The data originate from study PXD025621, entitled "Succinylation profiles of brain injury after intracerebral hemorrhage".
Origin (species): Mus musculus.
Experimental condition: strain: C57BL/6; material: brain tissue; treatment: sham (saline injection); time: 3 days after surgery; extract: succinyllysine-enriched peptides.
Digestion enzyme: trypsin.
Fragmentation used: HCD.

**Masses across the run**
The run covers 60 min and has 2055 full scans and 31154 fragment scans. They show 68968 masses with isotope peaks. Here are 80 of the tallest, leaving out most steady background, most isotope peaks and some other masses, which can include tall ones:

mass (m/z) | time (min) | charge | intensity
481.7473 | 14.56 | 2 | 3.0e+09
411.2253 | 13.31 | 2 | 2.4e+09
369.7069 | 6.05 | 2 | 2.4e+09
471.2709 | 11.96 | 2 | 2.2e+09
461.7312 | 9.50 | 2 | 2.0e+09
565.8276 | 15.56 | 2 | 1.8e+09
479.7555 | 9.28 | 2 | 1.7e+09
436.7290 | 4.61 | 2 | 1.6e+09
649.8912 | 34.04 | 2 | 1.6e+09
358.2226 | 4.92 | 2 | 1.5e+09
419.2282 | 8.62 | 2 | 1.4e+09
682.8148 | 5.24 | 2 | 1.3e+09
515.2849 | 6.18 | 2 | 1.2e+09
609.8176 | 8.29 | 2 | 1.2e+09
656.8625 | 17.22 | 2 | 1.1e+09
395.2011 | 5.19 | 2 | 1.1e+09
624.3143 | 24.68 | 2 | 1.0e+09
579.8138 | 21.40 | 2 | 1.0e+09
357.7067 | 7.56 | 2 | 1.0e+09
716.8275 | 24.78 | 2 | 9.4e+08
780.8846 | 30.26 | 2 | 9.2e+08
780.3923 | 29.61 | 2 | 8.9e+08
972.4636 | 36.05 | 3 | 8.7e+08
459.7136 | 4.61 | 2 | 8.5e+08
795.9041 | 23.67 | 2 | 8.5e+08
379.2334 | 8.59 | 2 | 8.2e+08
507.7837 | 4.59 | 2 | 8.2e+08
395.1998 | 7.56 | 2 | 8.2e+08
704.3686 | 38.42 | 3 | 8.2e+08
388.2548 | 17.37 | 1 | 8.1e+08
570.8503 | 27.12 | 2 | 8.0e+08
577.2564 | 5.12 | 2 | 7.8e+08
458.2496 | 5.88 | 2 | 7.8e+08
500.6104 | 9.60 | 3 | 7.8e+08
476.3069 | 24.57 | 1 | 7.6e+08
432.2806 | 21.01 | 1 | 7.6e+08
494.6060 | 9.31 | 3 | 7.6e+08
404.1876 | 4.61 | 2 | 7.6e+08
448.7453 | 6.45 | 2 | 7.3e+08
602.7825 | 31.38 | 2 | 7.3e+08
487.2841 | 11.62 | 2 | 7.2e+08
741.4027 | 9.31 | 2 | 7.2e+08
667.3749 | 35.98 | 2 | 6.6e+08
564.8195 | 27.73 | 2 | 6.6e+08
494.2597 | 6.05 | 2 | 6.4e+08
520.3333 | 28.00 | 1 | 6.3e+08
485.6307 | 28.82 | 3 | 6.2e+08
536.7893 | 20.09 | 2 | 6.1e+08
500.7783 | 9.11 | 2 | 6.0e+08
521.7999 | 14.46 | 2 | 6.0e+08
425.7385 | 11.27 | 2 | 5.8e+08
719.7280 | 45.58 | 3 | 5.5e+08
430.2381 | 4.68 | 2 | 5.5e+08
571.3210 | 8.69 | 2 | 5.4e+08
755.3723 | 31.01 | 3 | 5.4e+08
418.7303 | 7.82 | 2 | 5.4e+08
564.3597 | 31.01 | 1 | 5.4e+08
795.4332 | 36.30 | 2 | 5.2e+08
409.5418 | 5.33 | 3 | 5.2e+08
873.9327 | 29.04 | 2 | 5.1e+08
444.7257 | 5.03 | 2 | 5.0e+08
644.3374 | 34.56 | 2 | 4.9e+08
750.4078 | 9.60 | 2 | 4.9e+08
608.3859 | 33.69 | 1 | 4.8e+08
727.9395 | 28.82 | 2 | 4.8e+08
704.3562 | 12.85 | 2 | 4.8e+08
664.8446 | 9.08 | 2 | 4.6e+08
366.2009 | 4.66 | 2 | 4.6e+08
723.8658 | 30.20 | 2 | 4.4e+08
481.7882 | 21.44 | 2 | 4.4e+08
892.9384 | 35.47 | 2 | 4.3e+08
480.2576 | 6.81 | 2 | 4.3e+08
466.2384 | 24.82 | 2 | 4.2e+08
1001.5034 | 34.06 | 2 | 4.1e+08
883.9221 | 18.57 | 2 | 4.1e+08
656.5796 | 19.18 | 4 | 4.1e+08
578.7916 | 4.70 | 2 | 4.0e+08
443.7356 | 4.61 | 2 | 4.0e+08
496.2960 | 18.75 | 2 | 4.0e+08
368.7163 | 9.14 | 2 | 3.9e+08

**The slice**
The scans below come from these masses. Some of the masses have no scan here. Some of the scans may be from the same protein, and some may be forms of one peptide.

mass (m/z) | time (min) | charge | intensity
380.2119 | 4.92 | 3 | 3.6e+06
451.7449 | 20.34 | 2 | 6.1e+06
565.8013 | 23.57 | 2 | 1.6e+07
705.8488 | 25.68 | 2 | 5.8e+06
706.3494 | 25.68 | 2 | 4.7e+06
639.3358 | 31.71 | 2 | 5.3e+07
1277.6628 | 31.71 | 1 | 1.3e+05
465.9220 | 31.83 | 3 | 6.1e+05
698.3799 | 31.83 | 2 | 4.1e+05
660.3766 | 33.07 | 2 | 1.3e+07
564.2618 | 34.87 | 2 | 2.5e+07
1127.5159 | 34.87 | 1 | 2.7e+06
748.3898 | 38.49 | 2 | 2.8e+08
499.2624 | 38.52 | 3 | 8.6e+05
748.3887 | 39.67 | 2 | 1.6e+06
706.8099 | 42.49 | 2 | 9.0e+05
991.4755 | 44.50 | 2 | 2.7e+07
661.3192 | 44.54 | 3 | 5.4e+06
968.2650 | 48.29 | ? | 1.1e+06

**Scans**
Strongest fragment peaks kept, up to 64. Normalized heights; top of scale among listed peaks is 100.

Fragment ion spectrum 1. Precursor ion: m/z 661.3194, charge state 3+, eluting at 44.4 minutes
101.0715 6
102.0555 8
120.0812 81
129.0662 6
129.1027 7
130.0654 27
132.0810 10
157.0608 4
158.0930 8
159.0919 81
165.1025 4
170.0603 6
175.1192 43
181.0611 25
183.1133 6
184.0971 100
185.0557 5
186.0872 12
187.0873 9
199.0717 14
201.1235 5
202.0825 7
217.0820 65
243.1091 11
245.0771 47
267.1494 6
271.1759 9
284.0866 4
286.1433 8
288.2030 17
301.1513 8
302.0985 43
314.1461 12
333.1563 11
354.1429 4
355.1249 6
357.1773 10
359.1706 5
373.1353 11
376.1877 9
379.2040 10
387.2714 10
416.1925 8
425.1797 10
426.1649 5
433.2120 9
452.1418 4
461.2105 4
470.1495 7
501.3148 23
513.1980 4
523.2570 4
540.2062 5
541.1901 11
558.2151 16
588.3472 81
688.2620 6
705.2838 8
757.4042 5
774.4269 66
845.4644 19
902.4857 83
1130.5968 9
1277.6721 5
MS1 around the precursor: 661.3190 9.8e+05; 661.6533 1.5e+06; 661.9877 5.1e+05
Interpretation: DEGANAFFK[Succinyl]GAWSNVLR
Assignment confidence: 99%
Runners-up: none in contention
From: ADP/ATP translocase 1 (Slc25a4, P48962)
Identified fragments:
101.0715 6 int(GA-CO)
102.0555 8 immonium E
120.0812 81 immonium F
129.0662 6 int(GA)
129.1027 7 none
130.0654 27 none
132.0810 10 none
157.0608 4 none
158.0930 8 y1-NH3
159.0919 81 immonium W
165.1025 4 none
170.0603 6 none
175.1192 43 y1
181.0611 25 none
183.1133 6 none
184.0971 100 none
185.0557 5 none
186.0872 12 int(AN)
187.0873 9 none
199.0717 14 none
201.1235 5 none
202.0825 7 int(SN)
217.0820 65 a2
243.1091 11 int(GAN)
245.0771 47 b2
267.1494 6 none
271.1759 9 y2-NH3
284.0866 4 b3-H2O
286.1433 8 none
288.2030 17 y2
301.1513 8 int(SNV)
302.0985 43 b3
314.1461 12 int(GANA)
333.1563 11 int(NAF)
354.1429 4 none
355.1249 6 b4-H2O
357.1773 10 int(K[Succinyl]GA)
359.1706 5 none
373.1353 11 b4
376.1877 9 int(FK[Succinyl])
379.2040 10 y6-NH3++
387.2714 10 y3
416.1925 8 none
425.1797 10 none
426.1649 5 none
433.2120 9 int(FK[Succinyl]G)
452.1418 4 none
461.2105 4 none
470.1495 7 b5-NH3
501.3148 23 y4
513.1980 4 none
523.2570 4 int(FFK[Succinyl])
540.2062 5 b6-H2O
541.1901 11 b6-NH3
558.2151 16 b6
588.3472 81 y5
688.2620 6 b7-NH3
705.2838 8 b7
757.4042 5 y6-NH3
774.4269 66 y6
845.4644 19 y7
902.4857 83 y8
1130.5968 9 y9
1277.6721 5 y10

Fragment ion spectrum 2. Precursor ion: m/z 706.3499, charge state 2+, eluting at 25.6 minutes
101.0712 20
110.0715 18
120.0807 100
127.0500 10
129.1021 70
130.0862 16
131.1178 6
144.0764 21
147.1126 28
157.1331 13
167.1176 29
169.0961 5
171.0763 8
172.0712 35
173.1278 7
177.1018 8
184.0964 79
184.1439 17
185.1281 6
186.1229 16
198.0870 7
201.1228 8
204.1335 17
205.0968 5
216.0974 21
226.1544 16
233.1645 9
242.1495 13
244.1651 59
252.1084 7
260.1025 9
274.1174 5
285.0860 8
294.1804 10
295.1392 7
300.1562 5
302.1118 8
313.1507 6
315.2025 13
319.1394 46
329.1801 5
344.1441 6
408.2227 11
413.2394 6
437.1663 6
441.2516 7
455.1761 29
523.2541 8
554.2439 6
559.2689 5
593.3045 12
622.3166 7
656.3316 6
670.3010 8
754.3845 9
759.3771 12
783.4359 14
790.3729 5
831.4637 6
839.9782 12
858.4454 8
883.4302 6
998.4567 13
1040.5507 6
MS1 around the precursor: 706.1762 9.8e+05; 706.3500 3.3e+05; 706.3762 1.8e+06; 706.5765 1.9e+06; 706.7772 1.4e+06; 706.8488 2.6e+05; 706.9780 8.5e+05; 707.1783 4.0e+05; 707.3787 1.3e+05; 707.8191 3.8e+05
Interpretation: IAK[Succinyl]DEGANAFFK at M+1
Assignment confidence: 90%
Runners-up: none in contention
From: ADP/ATP translocase 1 (Slc25a4, P48962)
Identified fragments:
101.0712 20 none
110.0715 18 none
120.0807 100 immonium F
127.0500 10 none
129.1021 70 y1-H2O
130.0862 16 y1-NH3
131.1178 6 none
144.0764 21 none
147.1126 28 y1
157.1331 13 a2
167.1176 29 b2-H2O
169.0961 5 none
171.0763 8 none
172.0712 35 none
173.1278 7 none
177.1018 8 none
184.0964 79 none
184.1439 17 none
185.1281 6 b2
186.1229 16 none
198.0870 7 none
201.1228 8 none
204.1335 17 none
205.0968 5 none
216.0974 21 none
226.1544 16 none
233.1645 9 none
242.1495 13 none
244.1651 59 none
252.1084 7 none
260.1025 9 none
274.1174 5 none
285.0860 8 none
294.1804 10 y2
295.1392 7 none
300.1562 5 none
302.1118 8 none
313.1507 6 none
315.2025 13 none
319.1394 46 none
329.1801 5 none
344.1441 6 none
408.2227 11 none
413.2394 6 b3
437.1663 6 none
441.2516 7 y3
455.1761 29 none
523.2541 8 none
554.2439 6 none
559.2689 5 none
593.3045 12 none
622.3166 7 none
656.3316 6 none
670.3010 8 none
754.3845 9 y7
759.3771 12 none
783.4359 14 none
790.3729 5 none
831.4637 6 none
839.9782 12 none
858.4454 8 none
883.4302 6 y8
998.4567 13 y9
1040.5507 6 none

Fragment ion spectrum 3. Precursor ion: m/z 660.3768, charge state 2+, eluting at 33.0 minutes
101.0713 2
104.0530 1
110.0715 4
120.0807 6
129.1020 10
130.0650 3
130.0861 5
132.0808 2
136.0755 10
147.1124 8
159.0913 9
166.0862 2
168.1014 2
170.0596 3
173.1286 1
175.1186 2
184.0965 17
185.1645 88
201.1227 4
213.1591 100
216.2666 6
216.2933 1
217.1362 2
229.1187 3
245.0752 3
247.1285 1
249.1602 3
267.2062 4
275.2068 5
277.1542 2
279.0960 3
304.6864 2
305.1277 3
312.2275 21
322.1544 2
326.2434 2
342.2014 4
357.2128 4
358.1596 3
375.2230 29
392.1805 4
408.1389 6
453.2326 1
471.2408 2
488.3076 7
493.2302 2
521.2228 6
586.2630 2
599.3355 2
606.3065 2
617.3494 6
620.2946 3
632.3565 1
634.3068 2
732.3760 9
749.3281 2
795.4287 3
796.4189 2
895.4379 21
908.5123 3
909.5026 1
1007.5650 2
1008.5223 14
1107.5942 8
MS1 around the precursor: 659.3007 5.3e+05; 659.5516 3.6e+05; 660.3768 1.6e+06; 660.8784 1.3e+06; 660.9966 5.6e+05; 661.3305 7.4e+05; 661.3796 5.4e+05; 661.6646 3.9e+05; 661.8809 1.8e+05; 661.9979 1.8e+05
Interpretation: VLVLYDEIK[Succinyl]K
Assignment confidence: 90%
Runners-up: none in contention
From: ADP/ATP translocase 1 (Slc25a4, P48962) (or a close relative)
Identified fragments:
101.0713 2 none
104.0530 1 none
110.0715 4 none
120.0807 6 none
129.1020 10 y1-H2O
130.0650 3 none
130.0861 5 y1-NH3
132.0808 2 none
136.0755 10 immonium Y
147.1124 8 y1
159.0913 9 none
166.0862 2 none
168.1014 2 none
170.0596 3 none
173.1286 1 none
175.1186 2 none
184.0965 17 none
185.1645 88 a2
201.1227 4 none
213.1591 100 b2
216.2666 6 none
216.2933 1 none
217.1362 2 none
229.1187 3 none
245.0752 3 int(DE)
247.1285 1 none
249.1602 3 int(LY-CO)
267.2062 4 none
275.2068 5 none
277.1542 2 int(LY)
279.0960 3 int(YD)
304.6864 2 none
305.1277 3 none
312.2275 21 b3
322.1544 2 none
326.2434 2 int(LVL)
342.2014 4 int(IK[Succinyl])
357.2128 4 y2-H2O
358.1596 3 int(DEI)
375.2230 29 y2
392.1805 4 int(LYD)
408.1389 6 int(YDE)
453.2326 1 int(EIK[Succinyl]-H2O)
471.2408 2 int(EIK[Succinyl])
488.3076 7 y3
493.2302 2 none
521.2228 6 int(LYDE)
586.2630 2 none
599.3355 2 y4-H2O
606.3065 2 none
617.3494 6 y4
620.2946 3 none
632.3565 1 none
634.3068 2 none
732.3760 9 y5
749.3281 2 none
795.4287 3 none
796.4189 2 none
895.4379 21 y6
908.5123 3 none
909.5026 1 none
1007.5650 2 none
1008.5223 14 y7
1107.5942 8 y8

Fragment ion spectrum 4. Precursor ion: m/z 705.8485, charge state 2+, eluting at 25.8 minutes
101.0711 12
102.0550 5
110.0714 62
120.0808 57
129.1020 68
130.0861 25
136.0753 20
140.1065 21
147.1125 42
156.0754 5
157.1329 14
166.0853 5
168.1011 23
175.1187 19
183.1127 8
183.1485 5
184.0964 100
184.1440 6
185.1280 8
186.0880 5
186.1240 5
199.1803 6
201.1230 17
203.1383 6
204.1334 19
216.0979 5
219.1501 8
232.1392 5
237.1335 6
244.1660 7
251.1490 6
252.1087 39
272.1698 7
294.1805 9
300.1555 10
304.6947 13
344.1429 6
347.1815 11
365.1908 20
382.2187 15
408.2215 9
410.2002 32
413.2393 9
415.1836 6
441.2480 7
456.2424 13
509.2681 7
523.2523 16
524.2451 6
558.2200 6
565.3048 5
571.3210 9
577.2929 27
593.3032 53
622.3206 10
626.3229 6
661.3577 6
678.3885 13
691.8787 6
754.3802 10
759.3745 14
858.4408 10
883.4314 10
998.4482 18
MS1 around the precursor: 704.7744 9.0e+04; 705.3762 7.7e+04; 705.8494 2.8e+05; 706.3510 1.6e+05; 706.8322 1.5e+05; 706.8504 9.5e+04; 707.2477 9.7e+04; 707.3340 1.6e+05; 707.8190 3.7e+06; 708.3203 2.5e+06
Interpretation: IAK[Succinyl]DEGANAFFK
Assignment confidence: 99%
Runners-up: none in contention
From: ADP/ATP translocase 1 (Slc25a4, P48962)
Identified fragments:
101.0711 12 none
102.0550 5 immonium E
110.0714 62 none
120.0808 57 immonium F
129.1020 68 y1-H2O
130.0861 25 y1-NH3
136.0753 20 none
140.1065 21 none
147.1125 42 y1
156.0754 5 none
157.1329 14 a2
166.0853 5 none
168.1011 23 none
175.1187 19 none
183.1127 8 none
183.1485 5 none
184.0964 100 none
184.1440 6 none
185.1280 8 b2
186.0880 5 none
186.1240 5 none
199.1803 6 none
201.1230 17 none
203.1383 6 none
204.1334 19 none
216.0979 5 none
219.1501 8 none
232.1392 5 none
237.1335 6 none
244.1660 7 none
251.1490 6 none
252.1087 39 none
272.1698 7 none
294.1805 9 y2
300.1555 10 none
304.6947 13 none
344.1429 6 none
347.1815 11 none
365.1908 20 none
382.2187 15 none
408.2215 9 none
410.2002 32 none
413.2393 9 b3
415.1836 6 int(AK[Succinyl]D)
441.2480 7 y3
456.2424 13 none
509.2681 7 none
523.2523 16 none
524.2451 6 none
558.2200 6 none
565.3048 5 none
571.3210 9 none
577.2929 27 none
593.3032 53 none
622.3206 10 none
626.3229 6 y5
661.3577 6 none
678.3885 13 none
691.8787 6 none
754.3802 10 y7
759.3745 14 none
858.4408 10 none
883.4314 10 y8
998.4482 18 y9

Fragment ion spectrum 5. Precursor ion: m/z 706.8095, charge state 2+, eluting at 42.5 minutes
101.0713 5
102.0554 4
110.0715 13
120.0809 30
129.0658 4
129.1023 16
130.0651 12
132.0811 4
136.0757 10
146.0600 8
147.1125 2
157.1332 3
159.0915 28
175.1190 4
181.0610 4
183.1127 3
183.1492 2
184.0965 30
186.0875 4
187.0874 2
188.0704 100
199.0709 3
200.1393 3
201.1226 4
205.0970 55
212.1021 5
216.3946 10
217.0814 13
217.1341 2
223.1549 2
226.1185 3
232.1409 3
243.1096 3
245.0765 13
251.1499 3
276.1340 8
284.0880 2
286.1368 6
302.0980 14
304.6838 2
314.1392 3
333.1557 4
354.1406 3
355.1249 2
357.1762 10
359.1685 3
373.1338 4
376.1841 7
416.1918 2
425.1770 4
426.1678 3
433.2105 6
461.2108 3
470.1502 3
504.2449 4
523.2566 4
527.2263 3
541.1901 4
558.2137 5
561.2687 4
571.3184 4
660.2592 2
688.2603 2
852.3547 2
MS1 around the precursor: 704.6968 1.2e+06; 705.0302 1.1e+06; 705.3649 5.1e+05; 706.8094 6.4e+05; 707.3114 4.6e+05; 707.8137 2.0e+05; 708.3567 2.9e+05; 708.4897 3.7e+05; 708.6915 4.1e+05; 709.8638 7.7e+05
Relative to scan 1, this peptide measures about 569.33 Da lighter. Shared peaks include scan 1's b2, b3, b4 and b6. Moved by the same mass: that scan's y6 to 205.0970 (y1 here), y7 to 276.1340 (y2 here), y8 to 333.1557 (y3 here), y9 to 561.2687 (y4 here).
Interpretation: DEGANAFFK[Succinyl]GAW
Assignment confidence: 90%
Runners-up: none in contention
From: ADP/ATP translocase 1 (Slc25a4, P48962)
Identified fragments:
101.0713 5 none
102.0554 4 immonium E
110.0715 13 none
120.0809 30 immonium F
129.0658 4 none
129.1023 16 none
130.0651 12 none
132.0811 4 none
136.0757 10 none
146.0600 8 none
147.1125 2 none
157.1332 3 none
159.0915 28 immonium W
175.1190 4 none
181.0610 4 none
183.1127 3 none
183.1492 2 none
184.0965 30 none
186.0875 4 none
187.0874 2 y1-H2O
188.0704 100 none
199.0709 3 none
200.1393 3 none
201.1226 4 none
205.0970 55 y1
212.1021 5 none
216.3946 10 none
217.0814 13 a2
217.1341 2 none
223.1549 2 none
226.1185 3 none
232.1409 3 none
243.1096 3 int(GAN)
245.0765 13 b2
251.1499 3 none
276.1340 8 y2
284.0880 2 b3-H2O
286.1368 6 none
302.0980 14 b3
304.6838 2 none
314.1392 3 none
333.1557 4 y3
354.1406 3 none
355.1249 2 b4-H2O
357.1762 10 int(K[Succinyl]GA)
359.1685 3 none
373.1338 4 b4
376.1841 7 none
416.1918 2 none
425.1770 4 none
426.1678 3 none
433.2105 6 int(FK[Succinyl]G)
461.2108 3 none
470.1502 3 b5-NH3
504.2449 4 int(FK[Succinyl]GA)
523.2566 4 int(FFK[Succinyl])
527.2263 3 none
541.1901 4 b6-NH3
558.2137 5 b6
561.2687 4 y4
571.3184 4 none
660.2592 2 none
688.2603 2 b7-NH3
852.3547 2 b8

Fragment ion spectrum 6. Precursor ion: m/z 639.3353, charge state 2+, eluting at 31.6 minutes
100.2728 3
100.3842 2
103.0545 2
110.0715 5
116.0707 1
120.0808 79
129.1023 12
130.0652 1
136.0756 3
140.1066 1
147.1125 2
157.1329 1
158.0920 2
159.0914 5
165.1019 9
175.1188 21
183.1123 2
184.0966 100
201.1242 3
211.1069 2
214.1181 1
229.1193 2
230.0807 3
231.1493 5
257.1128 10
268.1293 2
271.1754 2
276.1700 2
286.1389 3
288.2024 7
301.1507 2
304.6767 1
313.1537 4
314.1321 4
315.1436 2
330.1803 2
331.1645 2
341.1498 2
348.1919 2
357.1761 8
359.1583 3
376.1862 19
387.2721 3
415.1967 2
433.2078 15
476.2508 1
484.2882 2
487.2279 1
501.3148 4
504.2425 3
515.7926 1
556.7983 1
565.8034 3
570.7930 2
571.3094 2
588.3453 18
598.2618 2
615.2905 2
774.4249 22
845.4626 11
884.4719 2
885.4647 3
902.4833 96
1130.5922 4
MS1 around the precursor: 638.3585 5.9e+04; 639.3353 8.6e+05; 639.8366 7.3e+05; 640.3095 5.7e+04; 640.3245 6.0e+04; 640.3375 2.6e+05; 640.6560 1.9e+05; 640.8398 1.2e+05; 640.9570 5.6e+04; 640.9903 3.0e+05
Relative to scan 1, the neutral mass is about 704.28 Da lighter. Recurring here: that scan's y2, y3, y4, y5, y6, y7, y8 and y9.
Interpretation: FK[Succinyl]GAWSNVLR
Assignment confidence: 90%
Runners-up: none in contention
From: ADP/ATP translocase 1 (Slc25a4, P48962) (or a close relative)
Identified fragments:
100.2728 3 none
100.3842 2 none
103.0545 2 none
110.0715 5 none
116.0707 1 none
120.0808 79 immonium F
129.1023 12 none
130.0652 1 none
136.0756 3 none
140.1066 1 none
147.1125 2 none
157.1329 1 none
158.0920 2 y1-NH3
159.0914 5 immonium W
165.1019 9 none
175.1188 21 y1
183.1123 2 none
184.0966 100 none
201.1242 3 none
211.1069 2 none
214.1181 1 int(NV)
229.1193 2 none
230.0807 3 none
231.1493 5 none
257.1128 10 none
268.1293 2 none
271.1754 2 y2-NH3
276.1700 2 none
286.1389 3 int(K[Succinyl]G)
288.2024 7 y2
301.1507 2 int(SNV)
304.6767 1 none
313.1537 4 none
314.1321 4 none
315.1436 2 int(GAW)
330.1803 2 none
331.1645 2 none
341.1498 2 none
348.1919 2 a2
357.1761 8 int(K[Succinyl]GA)
359.1583 3 b2-NH3
376.1862 19 b2
387.2721 3 y3
415.1967 2 b3-H2O
433.2078 15 b3
476.2508 1 a4
484.2882 2 y4-NH3
487.2279 1 int(WSNV)
501.3148 4 y4
504.2425 3 b4
515.7926 1 none
556.7983 1 y9-H2O++
565.8034 3 y9++
570.7930 2 none
571.3094 2 none
588.3453 18 y5
598.2618 2 none
615.2905 2 none
774.4249 22 y6
845.4626 11 y7
884.4719 2 y8-H2O
885.4647 3 y8-NH3
902.4833 96 y8
1130.5922 4 y9

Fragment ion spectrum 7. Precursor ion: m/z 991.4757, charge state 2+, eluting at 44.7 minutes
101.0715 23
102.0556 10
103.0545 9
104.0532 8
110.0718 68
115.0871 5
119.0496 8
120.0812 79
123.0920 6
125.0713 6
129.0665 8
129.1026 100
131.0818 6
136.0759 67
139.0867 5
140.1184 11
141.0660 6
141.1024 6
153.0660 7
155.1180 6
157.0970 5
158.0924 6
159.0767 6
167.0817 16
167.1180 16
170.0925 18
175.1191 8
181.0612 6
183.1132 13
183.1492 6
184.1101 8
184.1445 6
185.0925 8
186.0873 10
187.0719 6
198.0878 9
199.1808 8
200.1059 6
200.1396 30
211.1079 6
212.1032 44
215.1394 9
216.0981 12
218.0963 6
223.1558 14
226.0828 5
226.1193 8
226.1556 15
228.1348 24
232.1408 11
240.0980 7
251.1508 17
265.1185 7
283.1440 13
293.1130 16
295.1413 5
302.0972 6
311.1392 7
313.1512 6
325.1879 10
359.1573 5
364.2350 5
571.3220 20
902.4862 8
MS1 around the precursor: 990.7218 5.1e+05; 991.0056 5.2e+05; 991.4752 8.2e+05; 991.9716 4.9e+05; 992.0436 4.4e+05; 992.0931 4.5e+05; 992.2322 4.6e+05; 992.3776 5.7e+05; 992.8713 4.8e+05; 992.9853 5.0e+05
The same neutral mass as scan 1, in a different charge state and at about the same time. Shared peaks include that scan's b3, y1 and y8.
Interpretation: DEGANAFFK[Succinyl]GAWSNVLR
Assignment confidence: 60%
Runners-up: other, probability 40%
From: ADP/ATP translocase 1 (Slc25a4, P48962), if the peptide is right
Identified fragments:
101.0715 23 none
102.0556 10 immonium E
103.0545 9 none
104.0532 8 none
110.0718 68 none
115.0871 5 none
119.0496 8 none
120.0812 79 immonium F
123.0920 6 none
125.0713 6 none
129.0665 8 none
129.1026 100 none
131.0818 6 none
136.0759 67 none
139.0867 5 none
140.1184 11 none
141.0660 6 none
141.1024 6 none
153.0660 7 none
155.1180 6 none
157.0970 5 none
158.0924 6 y1-NH3
159.0767 6 none
167.0817 16 none
167.1180 16 none
170.0925 18 none
175.1191 8 y1
181.0612 6 none
183.1132 13 none
183.1492 6 none
184.1101 8 none
184.1445 6 none
185.0925 8 none
186.0873 10 none
187.0719 6 none
198.0878 9 none
199.1808 8 none
200.1059 6 none
200.1396 30 none
211.1079 6 none
212.1032 44 none
215.1394 9 none
216.0981 12 none
218.0963 6 none
223.1558 14 none
226.0828 5 none
226.1193 8 none
226.1556 15 none
228.1348 24 none
232.1408 11 none
240.0980 7 none
251.1508 17 none
265.1185 7 none
283.1440 13 none
293.1130 16 none
295.1413 5 none
302.0972 6 b3
311.1392 7 none
313.1512 6 none
325.1879 10 none
359.1573 5 none
364.2350 5 none
571.3220 20 y5-NH3
902.4862 8 y8

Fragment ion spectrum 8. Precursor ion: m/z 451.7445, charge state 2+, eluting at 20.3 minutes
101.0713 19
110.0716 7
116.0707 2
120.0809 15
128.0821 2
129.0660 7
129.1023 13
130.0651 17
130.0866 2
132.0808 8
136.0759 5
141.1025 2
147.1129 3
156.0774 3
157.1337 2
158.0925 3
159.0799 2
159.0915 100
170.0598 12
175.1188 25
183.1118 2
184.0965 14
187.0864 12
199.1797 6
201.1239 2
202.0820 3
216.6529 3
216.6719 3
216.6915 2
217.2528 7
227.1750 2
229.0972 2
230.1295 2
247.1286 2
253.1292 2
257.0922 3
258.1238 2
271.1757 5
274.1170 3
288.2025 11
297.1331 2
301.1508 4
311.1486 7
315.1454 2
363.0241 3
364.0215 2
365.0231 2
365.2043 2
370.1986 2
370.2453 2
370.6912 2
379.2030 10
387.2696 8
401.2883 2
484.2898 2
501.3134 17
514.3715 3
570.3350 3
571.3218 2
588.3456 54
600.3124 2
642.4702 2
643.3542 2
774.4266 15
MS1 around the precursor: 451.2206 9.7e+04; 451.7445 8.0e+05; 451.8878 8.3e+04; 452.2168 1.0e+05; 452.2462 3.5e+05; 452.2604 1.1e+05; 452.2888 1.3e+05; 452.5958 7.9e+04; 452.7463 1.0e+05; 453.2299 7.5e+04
Relative to scan 6, the neutral mass is about 375.18 Da lighter. The peaks in common include scan 6's y1, y2, y3, y4, y5 and y6. Shifted by that mass: that scan's b4 to 129.0660 (b2 here).
Interpretation: GAWSNVLR
Assignment confidence: 95%
Runners-up: none in contention
From: ADP/ATP translocase 1 (Slc25a4, P48962) (or a close relative)
Identified fragments:
101.0713 19 a2
110.0716 7 none
116.0707 2 none
120.0809 15 none
128.0821 2 none
129.0660 7 b2
129.1023 13 none
130.0651 17 none
130.0866 2 none
132.0808 8 none
136.0759 5 none
141.1025 2 none
147.1129 3 none
156.0774 3 none
157.1337 2 none
158.0925 3 y1-NH3
159.0799 2 none
159.0915 100 immonium W
170.0598 12 none
175.1188 25 y1
183.1118 2 none
184.0965 14 none
187.0864 12 none
199.1797 6 none
201.1239 2 none
202.0820 3 int(SN)
216.6529 3 none
216.6719 3 none
216.6915 2 none
217.2528 7 none
227.1750 2 none
229.0972 2 none
230.1295 2 int(AW-CO)
247.1286 2 none
253.1292 2 none
257.0922 3 none
258.1238 2 int(AW)
271.1757 5 y2-NH3
274.1170 3 int(WS)
288.2025 11 y2
297.1331 2 b3-H2O
301.1508 4 int(SNV)
311.1486 7 none
315.1454 2 b3
363.0241 3 none
364.0215 2 none
365.0231 2 none
365.2043 2 none
370.1986 2 none
370.2453 2 y3-NH3
370.6912 2 none
379.2030 10 y6-NH3++
387.2696 8 y3
401.2883 2 none
484.2898 2 y4-NH3
501.3134 17 y4
514.3715 3 none
570.3350 3 y5-H2O
571.3218 2 y5-NH3
588.3456 54 y5
600.3124 2 none
642.4702 2 none
643.3542 2 none
774.4266 15 y6

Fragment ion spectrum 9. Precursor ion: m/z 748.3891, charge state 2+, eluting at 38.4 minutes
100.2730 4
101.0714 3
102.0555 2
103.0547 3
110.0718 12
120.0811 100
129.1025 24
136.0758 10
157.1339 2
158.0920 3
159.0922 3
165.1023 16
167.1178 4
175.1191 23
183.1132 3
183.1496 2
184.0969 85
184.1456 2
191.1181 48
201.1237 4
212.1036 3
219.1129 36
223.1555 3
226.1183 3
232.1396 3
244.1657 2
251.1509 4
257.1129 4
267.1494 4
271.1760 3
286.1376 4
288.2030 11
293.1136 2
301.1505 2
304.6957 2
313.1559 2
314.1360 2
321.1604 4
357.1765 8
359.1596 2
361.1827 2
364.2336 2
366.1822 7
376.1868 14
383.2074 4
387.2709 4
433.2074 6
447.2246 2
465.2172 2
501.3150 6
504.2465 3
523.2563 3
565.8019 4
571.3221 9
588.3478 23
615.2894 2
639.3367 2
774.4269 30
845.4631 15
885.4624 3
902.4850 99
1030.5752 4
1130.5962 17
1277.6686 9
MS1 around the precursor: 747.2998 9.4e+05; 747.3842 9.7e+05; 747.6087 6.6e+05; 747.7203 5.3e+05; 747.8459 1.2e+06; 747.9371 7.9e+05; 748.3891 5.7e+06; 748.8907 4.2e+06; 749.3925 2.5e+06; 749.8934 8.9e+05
Against scan 6, the neutral mass is about 218.11 Da heavier. The peaks in common include that scan's y3, y4, y5, y6, y7, y8, y9 and y9++.
Interpretation: AFFK[Succinyl]GAWSNVLR
Assignment confidence: 99%
Runners-up: none in contention
From: ADP/ATP translocase 1 (Slc25a4, P48962) (or a close relative)
Identified fragments:
100.2730 4 none
101.0714 3 none
102.0555 2 none
103.0547 3 none
110.0718 12 none
120.0811 100 immonium F
129.1025 24 none
136.0758 10 none
157.1339 2 none
158.0920 3 y1-NH3
159.0922 3 immonium W
165.1023 16 none
167.1178 4 none
175.1191 23 y1
183.1132 3 none
183.1496 2 none
184.0969 85 none
184.1456 2 none
191.1181 48 a2
201.1237 4 none
212.1036 3 none
219.1129 36 b2
223.1555 3 none
226.1183 3 none
232.1396 3 none
244.1657 2 none
251.1509 4 none
257.1129 4 none
267.1494 4 none
271.1760 3 y2-NH3
286.1376 4 int(K[Succinyl]G)
288.2030 11 y2
293.1136 2 none
301.1505 2 int(SNV)
304.6957 2 none
313.1559 2 none
314.1360 2 none
321.1604 4 none
357.1765 8 int(K[Succinyl]GA)
359.1596 2 none
361.1827 2 none
364.2336 2 none
366.1822 7 b3
376.1868 14 int(FK[Succinyl])
383.2074 4 none
387.2709 4 y3
433.2074 6 int(FK[Succinyl]G)
447.2246 2 none
465.2172 2 none
501.3150 6 y4
504.2465 3 int(FK[Succinyl]GA)
523.2563 3 int(FFK[Succinyl])
565.8019 4 y9++
571.3221 9 y5-NH3
588.3478 23 y5
615.2894 2 none
639.3367 2 y10++
774.4269 30 y6
845.4631 15 y7
885.4624 3 y8-NH3
902.4850 99 y8
1030.5752 4 none
1130.5962 17 y9
1277.6686 9 y10

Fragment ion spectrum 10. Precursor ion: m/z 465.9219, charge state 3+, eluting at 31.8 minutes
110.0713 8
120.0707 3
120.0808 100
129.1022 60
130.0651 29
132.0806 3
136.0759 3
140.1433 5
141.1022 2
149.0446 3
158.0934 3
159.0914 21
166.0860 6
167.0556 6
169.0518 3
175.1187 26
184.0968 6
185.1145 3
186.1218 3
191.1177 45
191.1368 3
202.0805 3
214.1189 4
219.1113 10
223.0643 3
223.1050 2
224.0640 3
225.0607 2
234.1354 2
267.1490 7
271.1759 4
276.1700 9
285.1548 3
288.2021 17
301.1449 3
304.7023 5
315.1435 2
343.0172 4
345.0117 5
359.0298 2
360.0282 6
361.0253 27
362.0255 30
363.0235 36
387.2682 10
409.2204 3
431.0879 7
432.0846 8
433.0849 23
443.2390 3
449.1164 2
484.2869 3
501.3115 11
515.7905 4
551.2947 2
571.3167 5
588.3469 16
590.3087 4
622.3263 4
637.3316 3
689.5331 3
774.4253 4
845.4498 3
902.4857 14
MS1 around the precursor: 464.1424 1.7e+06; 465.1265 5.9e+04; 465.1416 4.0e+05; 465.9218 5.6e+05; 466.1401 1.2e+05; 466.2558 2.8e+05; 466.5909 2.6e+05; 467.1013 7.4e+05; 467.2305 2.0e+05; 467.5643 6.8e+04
Compared with scan 9, this peptide measures about 100.02 Da lighter. Recurring here: that scan's y1, y2, y3, y4, y5, y6, y7 and y8. Shifted by that mass, divided by the ion's charge: scan 9's y9++ to 515.7905.
Interpretation: AFFKGAWSNVLR
Assignment confidence: 99%
Runners-up: none in contention
From: ADP/ATP translocase 1 (Slc25a4, P48962) (or a close relative)
Identified fragments:
110.0713 8 none
120.0707 3 none
120.0808 100 immonium F
129.1022 60 none
130.0651 29 none
132.0806 3 none
136.0759 3 none
140.1433 5 none
141.1022 2 none
149.0446 3 none
158.0934 3 y1-NH3
159.0914 21 immonium W
166.0860 6 none
167.0556 6 none
169.0518 3 none
175.1187 26 y1
184.0968 6 none
185.1145 3 none
186.1218 3 int(KG)
191.1177 45 a2
191.1368 3 none
202.0805 3 int(SN)
214.1189 4 int(NV)
219.1113 10 b2
223.0643 3 none
223.1050 2 none
224.0640 3 none
225.0607 2 none
234.1354 2 none
267.1490 7 b5-H2O++
271.1759 4 y2-NH3
276.1700 9 int(FK)
285.1548 3 none
288.2021 17 y2
301.1449 3 none
304.7023 5 none
315.1435 2 int(GAW)
343.0172 4 none
345.0117 5 none
359.0298 2 none
360.0282 6 none
361.0253 27 none
362.0255 30 none
363.0235 36 none
387.2682 10 y3
409.2204 3 none
431.0879 7 none
432.0846 8 none
433.0849 23 none
443.2390 3 y8-NH3++
449.1164 2 none
484.2869 3 y4-NH3
501.3115 11 y4
515.7905 4 y9++
551.2947 2 b5
571.3167 5 y5-NH3
588.3469 16 y5
590.3087 4 none
622.3263 4 b6
637.3316 3 none
689.5331 3 none
774.4253 4 y6
845.4498 3 y7
902.4857 14 y8

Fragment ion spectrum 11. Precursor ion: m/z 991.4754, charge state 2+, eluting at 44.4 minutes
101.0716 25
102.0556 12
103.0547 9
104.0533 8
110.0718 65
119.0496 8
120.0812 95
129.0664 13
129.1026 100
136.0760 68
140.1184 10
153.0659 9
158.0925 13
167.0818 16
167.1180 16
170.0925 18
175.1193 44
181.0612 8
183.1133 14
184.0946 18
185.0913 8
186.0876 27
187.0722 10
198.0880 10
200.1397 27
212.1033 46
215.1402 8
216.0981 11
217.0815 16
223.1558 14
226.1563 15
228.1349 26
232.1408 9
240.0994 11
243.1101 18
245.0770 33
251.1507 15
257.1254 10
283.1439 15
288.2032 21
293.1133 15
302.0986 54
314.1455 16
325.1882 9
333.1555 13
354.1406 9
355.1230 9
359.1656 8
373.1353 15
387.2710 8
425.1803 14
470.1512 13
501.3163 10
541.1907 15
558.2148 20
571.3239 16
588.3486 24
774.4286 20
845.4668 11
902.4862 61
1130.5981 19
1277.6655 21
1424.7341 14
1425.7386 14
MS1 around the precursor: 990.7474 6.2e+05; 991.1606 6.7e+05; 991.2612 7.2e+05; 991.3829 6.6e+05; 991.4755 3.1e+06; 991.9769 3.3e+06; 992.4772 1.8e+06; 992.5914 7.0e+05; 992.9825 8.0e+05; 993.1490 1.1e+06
Same neutral mass as scan 1, at another charge and at about the same time. Recurring here: scan 1's y3, y4, y5, y6, y7, y8, y9 and y10.
Interpretation: DEGANAFFK[Succinyl]GAWSNVLR
Assignment confidence: 99%
Runners-up: none in contention
From: ADP/ATP translocase 1 (Slc25a4, P48962)
Identified fragments:
101.0716 25 int(GA-CO)
102.0556 12 immonium E
103.0547 9 none
104.0533 8 none
110.0718 65 none
119.0496 8 none
120.0812 95 immonium F
129.0664 13 int(GA)
129.1026 100 none
136.0760 68 none
140.1184 10 none
153.0659 9 none
158.0925 13 y1-NH3
167.0818 16 none
167.1180 16 none
170.0925 18 none
175.1193 44 y1
181.0612 8 none
183.1133 14 none
184.0946 18 none
185.0913 8 none
186.0876 27 int(AN)
187.0722 10 int(EG)
198.0880 10 none
200.1397 27 none
212.1033 46 none
215.1402 8 none
216.0981 11 none
217.0815 16 a2
223.1558 14 none
226.1563 15 none
228.1349 26 none
232.1408 9 none
240.0994 11 none
243.1101 18 int(GAN)
245.0770 33 b2
251.1507 15 none
257.1254 10 int(ANA)
283.1439 15 none
288.2032 21 y2
293.1133 15 none
302.0986 54 b3
314.1455 16 int(GANA)
325.1882 9 none
333.1555 13 int(NAF)
354.1406 9 none
355.1230 9 b4-H2O
359.1656 8 none
373.1353 15 b4
387.2710 8 y3
425.1803 14 none
470.1512 13 b5-NH3
501.3163 10 y4
541.1907 15 b6-NH3
558.2148 20 b6
571.3239 16 y5-NH3
588.3486 24 y5
774.4286 20 y6
845.4668 11 y7
902.4862 61 y8
1130.5981 19 y9
1277.6655 21 y10
1424.7341 14 y11
1425.7386 14 y11 isotope

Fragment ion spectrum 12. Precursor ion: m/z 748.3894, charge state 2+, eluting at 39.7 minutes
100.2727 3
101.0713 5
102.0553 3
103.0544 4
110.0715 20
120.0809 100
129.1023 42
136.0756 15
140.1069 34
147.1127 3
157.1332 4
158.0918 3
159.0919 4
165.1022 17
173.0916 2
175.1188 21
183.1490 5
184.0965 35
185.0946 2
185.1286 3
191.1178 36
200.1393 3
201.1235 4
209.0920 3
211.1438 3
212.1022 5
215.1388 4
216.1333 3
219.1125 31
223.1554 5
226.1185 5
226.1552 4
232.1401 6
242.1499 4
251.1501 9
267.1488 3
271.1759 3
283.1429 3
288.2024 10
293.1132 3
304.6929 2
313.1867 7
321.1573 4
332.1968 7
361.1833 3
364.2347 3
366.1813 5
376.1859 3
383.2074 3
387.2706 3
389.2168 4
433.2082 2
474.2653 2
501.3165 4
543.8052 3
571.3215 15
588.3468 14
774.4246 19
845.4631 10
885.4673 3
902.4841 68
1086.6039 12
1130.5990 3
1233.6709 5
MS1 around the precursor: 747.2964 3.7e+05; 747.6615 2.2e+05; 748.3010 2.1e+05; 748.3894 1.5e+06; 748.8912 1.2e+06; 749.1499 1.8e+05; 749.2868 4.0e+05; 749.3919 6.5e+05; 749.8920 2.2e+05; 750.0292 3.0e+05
Same precursor as scan 9. Recurring here: scan 9's y2, y3, y4, y5, y6, y7, y8 and y9.
Interpretation: AFFK[Succinyl]GAWSNVLR
Assignment confidence: 99%
Runners-up: none in contention
From: ADP/ATP translocase 1 (Slc25a4, P48962) (or a close relative)
Identified fragments:
100.2727 3 none
101.0713 5 none
102.0553 3 none
103.0544 4 none
110.0715 20 none
120.0809 100 immonium F
129.1023 42 none
136.0756 15 none
140.1069 34 none
147.1127 3 none
157.1332 4 none
158.0918 3 y1-NH3
159.0919 4 immonium W
165.1022 17 none
173.0916 2 none
175.1188 21 y1
183.1490 5 none
184.0965 35 none
185.0946 2 none
185.1286 3 none
191.1178 36 a2
200.1393 3 none
201.1235 4 none
209.0920 3 none
211.1438 3 none
212.1022 5 none
215.1388 4 none
216.1333 3 none
219.1125 31 b2
223.1554 5 none
226.1185 5 none
226.1552 4 none
232.1401 6 none
242.1499 4 none
251.1501 9 none
267.1488 3 none
271.1759 3 y2-NH3
283.1429 3 none
288.2024 10 y2
293.1132 3 none
304.6929 2 none
313.1867 7 none
321.1573 4 none
332.1968 7 none
361.1833 3 none
364.2347 3 none
366.1813 5 b3
376.1859 3 int(FK[Succinyl])
383.2074 3 none
387.2706 3 y3
389.2168 4 none
433.2082 2 int(FK[Succinyl]G)
474.2653 2 none
501.3165 4 y4
543.8052 3 none
571.3215 15 y5-NH3
588.3468 14 y5
774.4246 19 y6
845.4631 10 y7
885.4673 3 none
902.4841 68 y8
1086.6039 12 none
1130.5990 3 y9
1233.6709 5 none

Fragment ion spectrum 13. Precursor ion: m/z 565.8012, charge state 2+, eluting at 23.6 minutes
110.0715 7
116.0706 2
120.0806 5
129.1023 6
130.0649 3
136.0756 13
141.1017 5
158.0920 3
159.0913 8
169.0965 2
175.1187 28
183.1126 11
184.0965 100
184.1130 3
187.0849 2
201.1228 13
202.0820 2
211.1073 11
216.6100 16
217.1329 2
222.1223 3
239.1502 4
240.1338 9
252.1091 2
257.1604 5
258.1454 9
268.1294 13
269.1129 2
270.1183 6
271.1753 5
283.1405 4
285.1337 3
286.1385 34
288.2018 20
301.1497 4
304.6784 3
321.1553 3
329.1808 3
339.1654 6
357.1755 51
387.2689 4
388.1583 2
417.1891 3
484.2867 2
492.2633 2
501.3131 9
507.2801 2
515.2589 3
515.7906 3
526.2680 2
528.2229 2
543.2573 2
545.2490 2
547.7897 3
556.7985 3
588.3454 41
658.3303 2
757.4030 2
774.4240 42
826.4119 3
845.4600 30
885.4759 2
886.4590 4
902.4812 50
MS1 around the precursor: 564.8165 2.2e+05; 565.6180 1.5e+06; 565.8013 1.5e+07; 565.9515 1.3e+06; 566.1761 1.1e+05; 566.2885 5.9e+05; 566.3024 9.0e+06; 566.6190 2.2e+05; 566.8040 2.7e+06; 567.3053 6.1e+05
Against scan 6, the neutral mass is about 147.07 Da lighter. The peaks in common include that scan's y1, y2, y3, y4, y5, y6, y7 and y8. Moved by the same mass: that scan's b3 to 286.1385 (b2 here), b4 to 357.1755 (b3 here).
Interpretation: K[Succinyl]GAWSNVLR
Assignment confidence: 90%
Runners-up: none in contention
From: ADP/ATP translocase 1 (Slc25a4, P48962) (or a close relative)
Identified fragments:
110.0715 7 none
116.0706 2 none
120.0806 5 none
129.1023 6 none
130.0649 3 none
136.0756 13 none
141.1017 5 none
158.0920 3 y1-NH3
159.0913 8 immonium W
169.0965 2 none
175.1187 28 y1
183.1126 11 none
184.0965 100 none
184.1130 3 none
187.0849 2 none
201.1228 13 a1
202.0820 2 int(SN)
211.1073 11 none
216.6100 16 none
217.1329 2 none
222.1223 3 none
239.1502 4 none
240.1338 9 none
252.1091 2 none
257.1604 5 none
258.1454 9 a2
268.1294 13 b2-H2O
269.1129 2 b2-NH3
270.1183 6 none
271.1753 5 y2-NH3
283.1405 4 int(SNV-H2O)
285.1337 3 none
286.1385 34 b2
288.2018 20 y2
301.1497 4 int(SNV)
304.6784 3 none
321.1553 3 none
329.1808 3 a3
339.1654 6 b3-H2O
357.1755 51 b3
387.2689 4 y3
388.1583 2 int(WSN)
417.1891 3 none
484.2867 2 y4-NH3
492.2633 2 none
501.3131 9 y4
507.2801 2 none
515.2589 3 a4
515.7906 3 none
526.2680 2 none
528.2229 2 none
543.2573 2 b4
545.2490 2 none
547.7897 3 none
556.7985 3 precursor-H2O++
588.3454 41 y5
658.3303 2 none
757.4030 2 y6-NH3
774.4240 42 y6
826.4119 3 none
845.4600 30 y7
885.4759 2 none
886.4590 4 none
902.4812 50 y8

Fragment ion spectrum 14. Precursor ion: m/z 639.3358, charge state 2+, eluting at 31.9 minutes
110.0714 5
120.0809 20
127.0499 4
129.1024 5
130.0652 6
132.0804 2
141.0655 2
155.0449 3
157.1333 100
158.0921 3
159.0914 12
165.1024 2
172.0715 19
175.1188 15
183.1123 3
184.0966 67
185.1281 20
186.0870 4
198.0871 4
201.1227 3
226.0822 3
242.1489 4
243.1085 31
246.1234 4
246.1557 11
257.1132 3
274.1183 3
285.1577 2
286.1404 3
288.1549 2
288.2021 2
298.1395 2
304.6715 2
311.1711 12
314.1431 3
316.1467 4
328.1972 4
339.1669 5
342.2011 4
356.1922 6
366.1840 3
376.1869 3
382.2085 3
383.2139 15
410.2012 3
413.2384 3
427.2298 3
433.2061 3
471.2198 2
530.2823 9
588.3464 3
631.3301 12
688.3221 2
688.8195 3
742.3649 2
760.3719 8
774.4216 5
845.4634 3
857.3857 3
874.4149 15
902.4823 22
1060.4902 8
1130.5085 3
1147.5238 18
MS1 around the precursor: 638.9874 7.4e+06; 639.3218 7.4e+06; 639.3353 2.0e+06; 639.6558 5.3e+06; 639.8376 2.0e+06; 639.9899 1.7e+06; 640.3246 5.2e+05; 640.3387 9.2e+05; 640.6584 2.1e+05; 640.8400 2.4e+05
The same precursor as scan 6 and at about the same time. Shared peaks include that scan's b2, b3, y1, y2, y5, y6, y7 and y8.
Interpretation: FK[Succinyl]GAWSNVLR
Assignment confidence: 75%
Runners-up: other, probability 25%
From: ADP/ATP translocase 1 (Slc25a4, P48962) (or a close relative), if the peptide is right
Identified fragments:
110.0714 5 none
120.0809 20 immonium F
127.0499 4 none
129.1024 5 none
130.0652 6 none
132.0804 2 none
141.0655 2 none
155.0449 3 none
157.1333 100 none
158.0921 3 y1-NH3
159.0914 12 immonium W
165.1024 2 none
172.0715 19 none
175.1188 15 y1
183.1123 3 none
184.0966 67 none
185.1281 20 none
186.0870 4 none
198.0871 4 none
201.1227 3 none
226.0822 3 none
242.1489 4 none
243.1085 31 none
246.1234 4 none
246.1557 11 none
257.1132 3 none
274.1183 3 none
285.1577 2 none
286.1404 3 none
288.1549 2 none
288.2021 2 y2
298.1395 2 none
304.6715 2 none
311.1711 12 none
314.1431 3 none
316.1467 4 none
328.1972 4 none
339.1669 5 none
342.2011 4 none
356.1922 6 none
366.1840 3 none
376.1869 3 b2
382.2085 3 none
383.2139 15 none
410.2012 3 none
413.2384 3 none
427.2298 3 none
433.2061 3 b3
471.2198 2 none
530.2823 9 none
588.3464 3 y5
631.3301 12 none
688.3221 2 none
688.8195 3 none
742.3649 2 none
760.3719 8 none
774.4216 5 y6
845.4634 3 y7
857.3857 3 none
874.4149 15 none
902.4823 22 y8
1060.4902 8 none
1130.5085 3 none
1147.5238 18 none

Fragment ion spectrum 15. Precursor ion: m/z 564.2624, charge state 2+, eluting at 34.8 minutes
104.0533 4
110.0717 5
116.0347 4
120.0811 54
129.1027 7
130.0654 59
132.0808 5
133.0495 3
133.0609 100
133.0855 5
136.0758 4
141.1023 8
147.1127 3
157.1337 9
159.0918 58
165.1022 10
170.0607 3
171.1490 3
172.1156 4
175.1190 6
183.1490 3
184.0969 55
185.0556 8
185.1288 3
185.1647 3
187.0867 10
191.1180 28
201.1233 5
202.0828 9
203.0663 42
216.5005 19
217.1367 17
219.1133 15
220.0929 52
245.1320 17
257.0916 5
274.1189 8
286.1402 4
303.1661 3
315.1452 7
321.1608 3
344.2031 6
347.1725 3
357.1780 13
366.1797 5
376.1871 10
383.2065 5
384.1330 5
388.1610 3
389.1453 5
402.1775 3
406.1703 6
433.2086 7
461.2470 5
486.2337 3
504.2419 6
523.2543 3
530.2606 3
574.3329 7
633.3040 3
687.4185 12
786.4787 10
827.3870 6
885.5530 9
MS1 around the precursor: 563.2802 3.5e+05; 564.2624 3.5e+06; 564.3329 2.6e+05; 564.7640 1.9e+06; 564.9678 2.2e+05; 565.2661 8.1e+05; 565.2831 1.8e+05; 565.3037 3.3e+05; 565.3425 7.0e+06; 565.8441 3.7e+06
Relative to scan 9, the neutral mass is about 368.25 Da lighter. Recurring here: scan 9's b2 and b3. Moved by the same mass: scan 9's y4 to 133.0609 (y1 here), y5 to 220.0929 (y2 here), y6 to 406.1703 (y3 here).
Interpretation: AFFK[Succinyl]GAWSN
Assignment confidence: 90%
Runners-up: none in contention
From: ADP/ATP translocase 1 (Slc25a4, P48962) (or a close relative)
Identified fragments:
104.0533 4 none
110.0717 5 none
116.0347 4 y1-NH3
120.0811 54 immonium F
129.1027 7 none
130.0654 59 none
132.0808 5 none
133.0495 3 none
133.0609 100 y1
133.0855 5 none
136.0758 4 none
141.1023 8 none
147.1127 3 none
157.1337 9 none
159.0918 58 immonium W
165.1022 10 none
170.0607 3 none
171.1490 3 none
172.1156 4 none
175.1190 6 none
183.1490 3 none
184.0969 55 none
185.0556 8 none
185.1288 3 none
185.1647 3 none
187.0867 10 none
191.1180 28 a2
201.1233 5 none
202.0828 9 y2-H2O
203.0663 42 y2-NH3
216.5005 19 none
217.1367 17 none
219.1133 15 b2
220.0929 52 y2
245.1320 17 none
257.0916 5 none
274.1189 8 int(WS)
286.1402 4 int(K[Succinyl]G)
303.1661 3 none
315.1452 7 int(GAW)
321.1608 3 none
344.2031 6 none
347.1725 3 none
357.1780 13 int(K[Succinyl]GA)
366.1797 5 b3
376.1871 10 int(FK[Succinyl])
383.2065 5 none
384.1330 5 none
388.1610 3 y3-H2O
389.1453 5 y3-NH3
402.1775 3 int(GAWS)
406.1703 6 y3
433.2086 7 int(FK[Succinyl]G)
461.2470 5 none
486.2337 3 none
504.2419 6 int(FK[Succinyl]GA)
523.2543 3 int(FFK[Succinyl])
530.2606 3 none
574.3329 7 none
633.3040 3 b5-H2O
687.4185 12 none
786.4787 10 none
827.3870 6 none
885.5530 9 none

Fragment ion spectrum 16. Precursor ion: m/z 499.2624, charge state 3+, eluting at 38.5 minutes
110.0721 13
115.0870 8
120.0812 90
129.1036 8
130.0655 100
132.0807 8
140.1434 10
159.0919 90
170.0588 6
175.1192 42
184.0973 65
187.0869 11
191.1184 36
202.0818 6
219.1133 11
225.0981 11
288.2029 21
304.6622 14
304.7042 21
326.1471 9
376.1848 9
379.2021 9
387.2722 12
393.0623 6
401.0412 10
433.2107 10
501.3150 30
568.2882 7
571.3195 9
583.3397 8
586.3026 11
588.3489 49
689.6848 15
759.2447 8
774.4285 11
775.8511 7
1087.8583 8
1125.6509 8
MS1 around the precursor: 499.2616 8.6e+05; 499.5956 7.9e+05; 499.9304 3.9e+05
The same neutral mass as scan 12, in a different charge state. Shared peaks include that scan's b2, y1, y2, y3, y4, y5 and y6.
Interpretation: AFFK[Succinyl]GAWSNVLR
Assignment confidence: 99%
Runners-up: none in contention
From: ADP/ATP translocase 1 (Slc25a4, P48962) (or a close relative)
Identified fragments:
110.0721 13 none
115.0870 8 none
120.0812 90 immonium F
129.1036 8 none
130.0655 100 none
132.0807 8 none
140.1434 10 none
159.0919 90 immonium W
170.0588 6 none
175.1192 42 y1
184.0973 65 none
187.0869 11 none
191.1184 36 a2
202.0818 6 int(SN)
219.1133 11 b2
225.0981 11 none
288.2029 21 y2
304.6622 14 none
304.7042 21 none
326.1471 9 none
376.1848 9 int(FK[Succinyl])
379.2021 9 y6-NH3++
387.2722 12 y3
393.0623 6 none
401.0412 10 none
433.2107 10 int(FK[Succinyl]G)
501.3150 30 y4
568.2882 7 none
571.3195 9 y5-NH3
583.3397 8 none
586.3026 11 none
588.3489 49 y5
689.6848 15 none
759.2447 8 none
774.4285 11 y6
775.8511 7 none
1087.8583 8 none
1125.6509 8 none

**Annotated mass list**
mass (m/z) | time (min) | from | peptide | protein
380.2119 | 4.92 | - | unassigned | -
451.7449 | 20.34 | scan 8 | GAWSNVLR | Slc25a4 (or a close relative)
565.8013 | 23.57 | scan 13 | K[Succinyl]GAWSNVLR | Slc25a4 (or a close relative)
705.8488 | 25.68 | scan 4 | IAK[Succinyl]DEGANAFFK | Slc25a4
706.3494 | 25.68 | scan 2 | IAK[Succinyl]DEGANAFFK at M+1 | Slc25a4
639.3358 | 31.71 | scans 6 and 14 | FK[Succinyl]GAWSNVLR | Slc25a4 (or a close relative)
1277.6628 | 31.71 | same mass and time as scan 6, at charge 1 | FK[Succinyl]GAWSNVLR | Slc25a4 (or a close relative)
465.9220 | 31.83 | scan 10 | AFFKGAWSNVLR | Slc25a4 (or a close relative)
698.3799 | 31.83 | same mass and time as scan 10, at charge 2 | AFFKGAWSNVLR | Slc25a4 (or a close relative)
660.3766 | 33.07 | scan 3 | VLVLYDEIK[Succinyl]K | Slc25a4 (or a close relative)
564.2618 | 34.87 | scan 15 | AFFK[Succinyl]GAWSN | Slc25a4 (or a close relative)
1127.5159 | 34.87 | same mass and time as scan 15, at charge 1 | AFFK[Succinyl]GAWSN | Slc25a4 (or a close relative)
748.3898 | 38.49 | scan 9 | AFFK[Succinyl]GAWSNVLR | Slc25a4 (or a close relative)
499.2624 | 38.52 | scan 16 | AFFK[Succinyl]GAWSNVLR | Slc25a4 (or a close relative)
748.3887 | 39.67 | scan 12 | AFFK[Succinyl]GAWSNVLR | Slc25a4 (or a close relative)
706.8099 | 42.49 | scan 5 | DEGANAFFK[Succinyl]GAW | Slc25a4
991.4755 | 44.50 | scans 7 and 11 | DEGANAFFK[Succinyl]GAWSNVLR | Slc25a4
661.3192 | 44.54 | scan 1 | DEGANAFFK[Succinyl]GAWSNVLR | Slc25a4
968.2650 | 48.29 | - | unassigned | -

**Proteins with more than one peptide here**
- Scans 1, 2, 3, 4, 5, 6, 8, 9, 10, 11, 12, 13, 15 and 16: 9 peptides of ADP/ATP translocase 1 (Slc25a4, P48962). These scans cover residues 261-280 and 287-296 of its 298 residues. 6 of the peptides could also come from a close relative. Scans 7 and 14 may belong here too.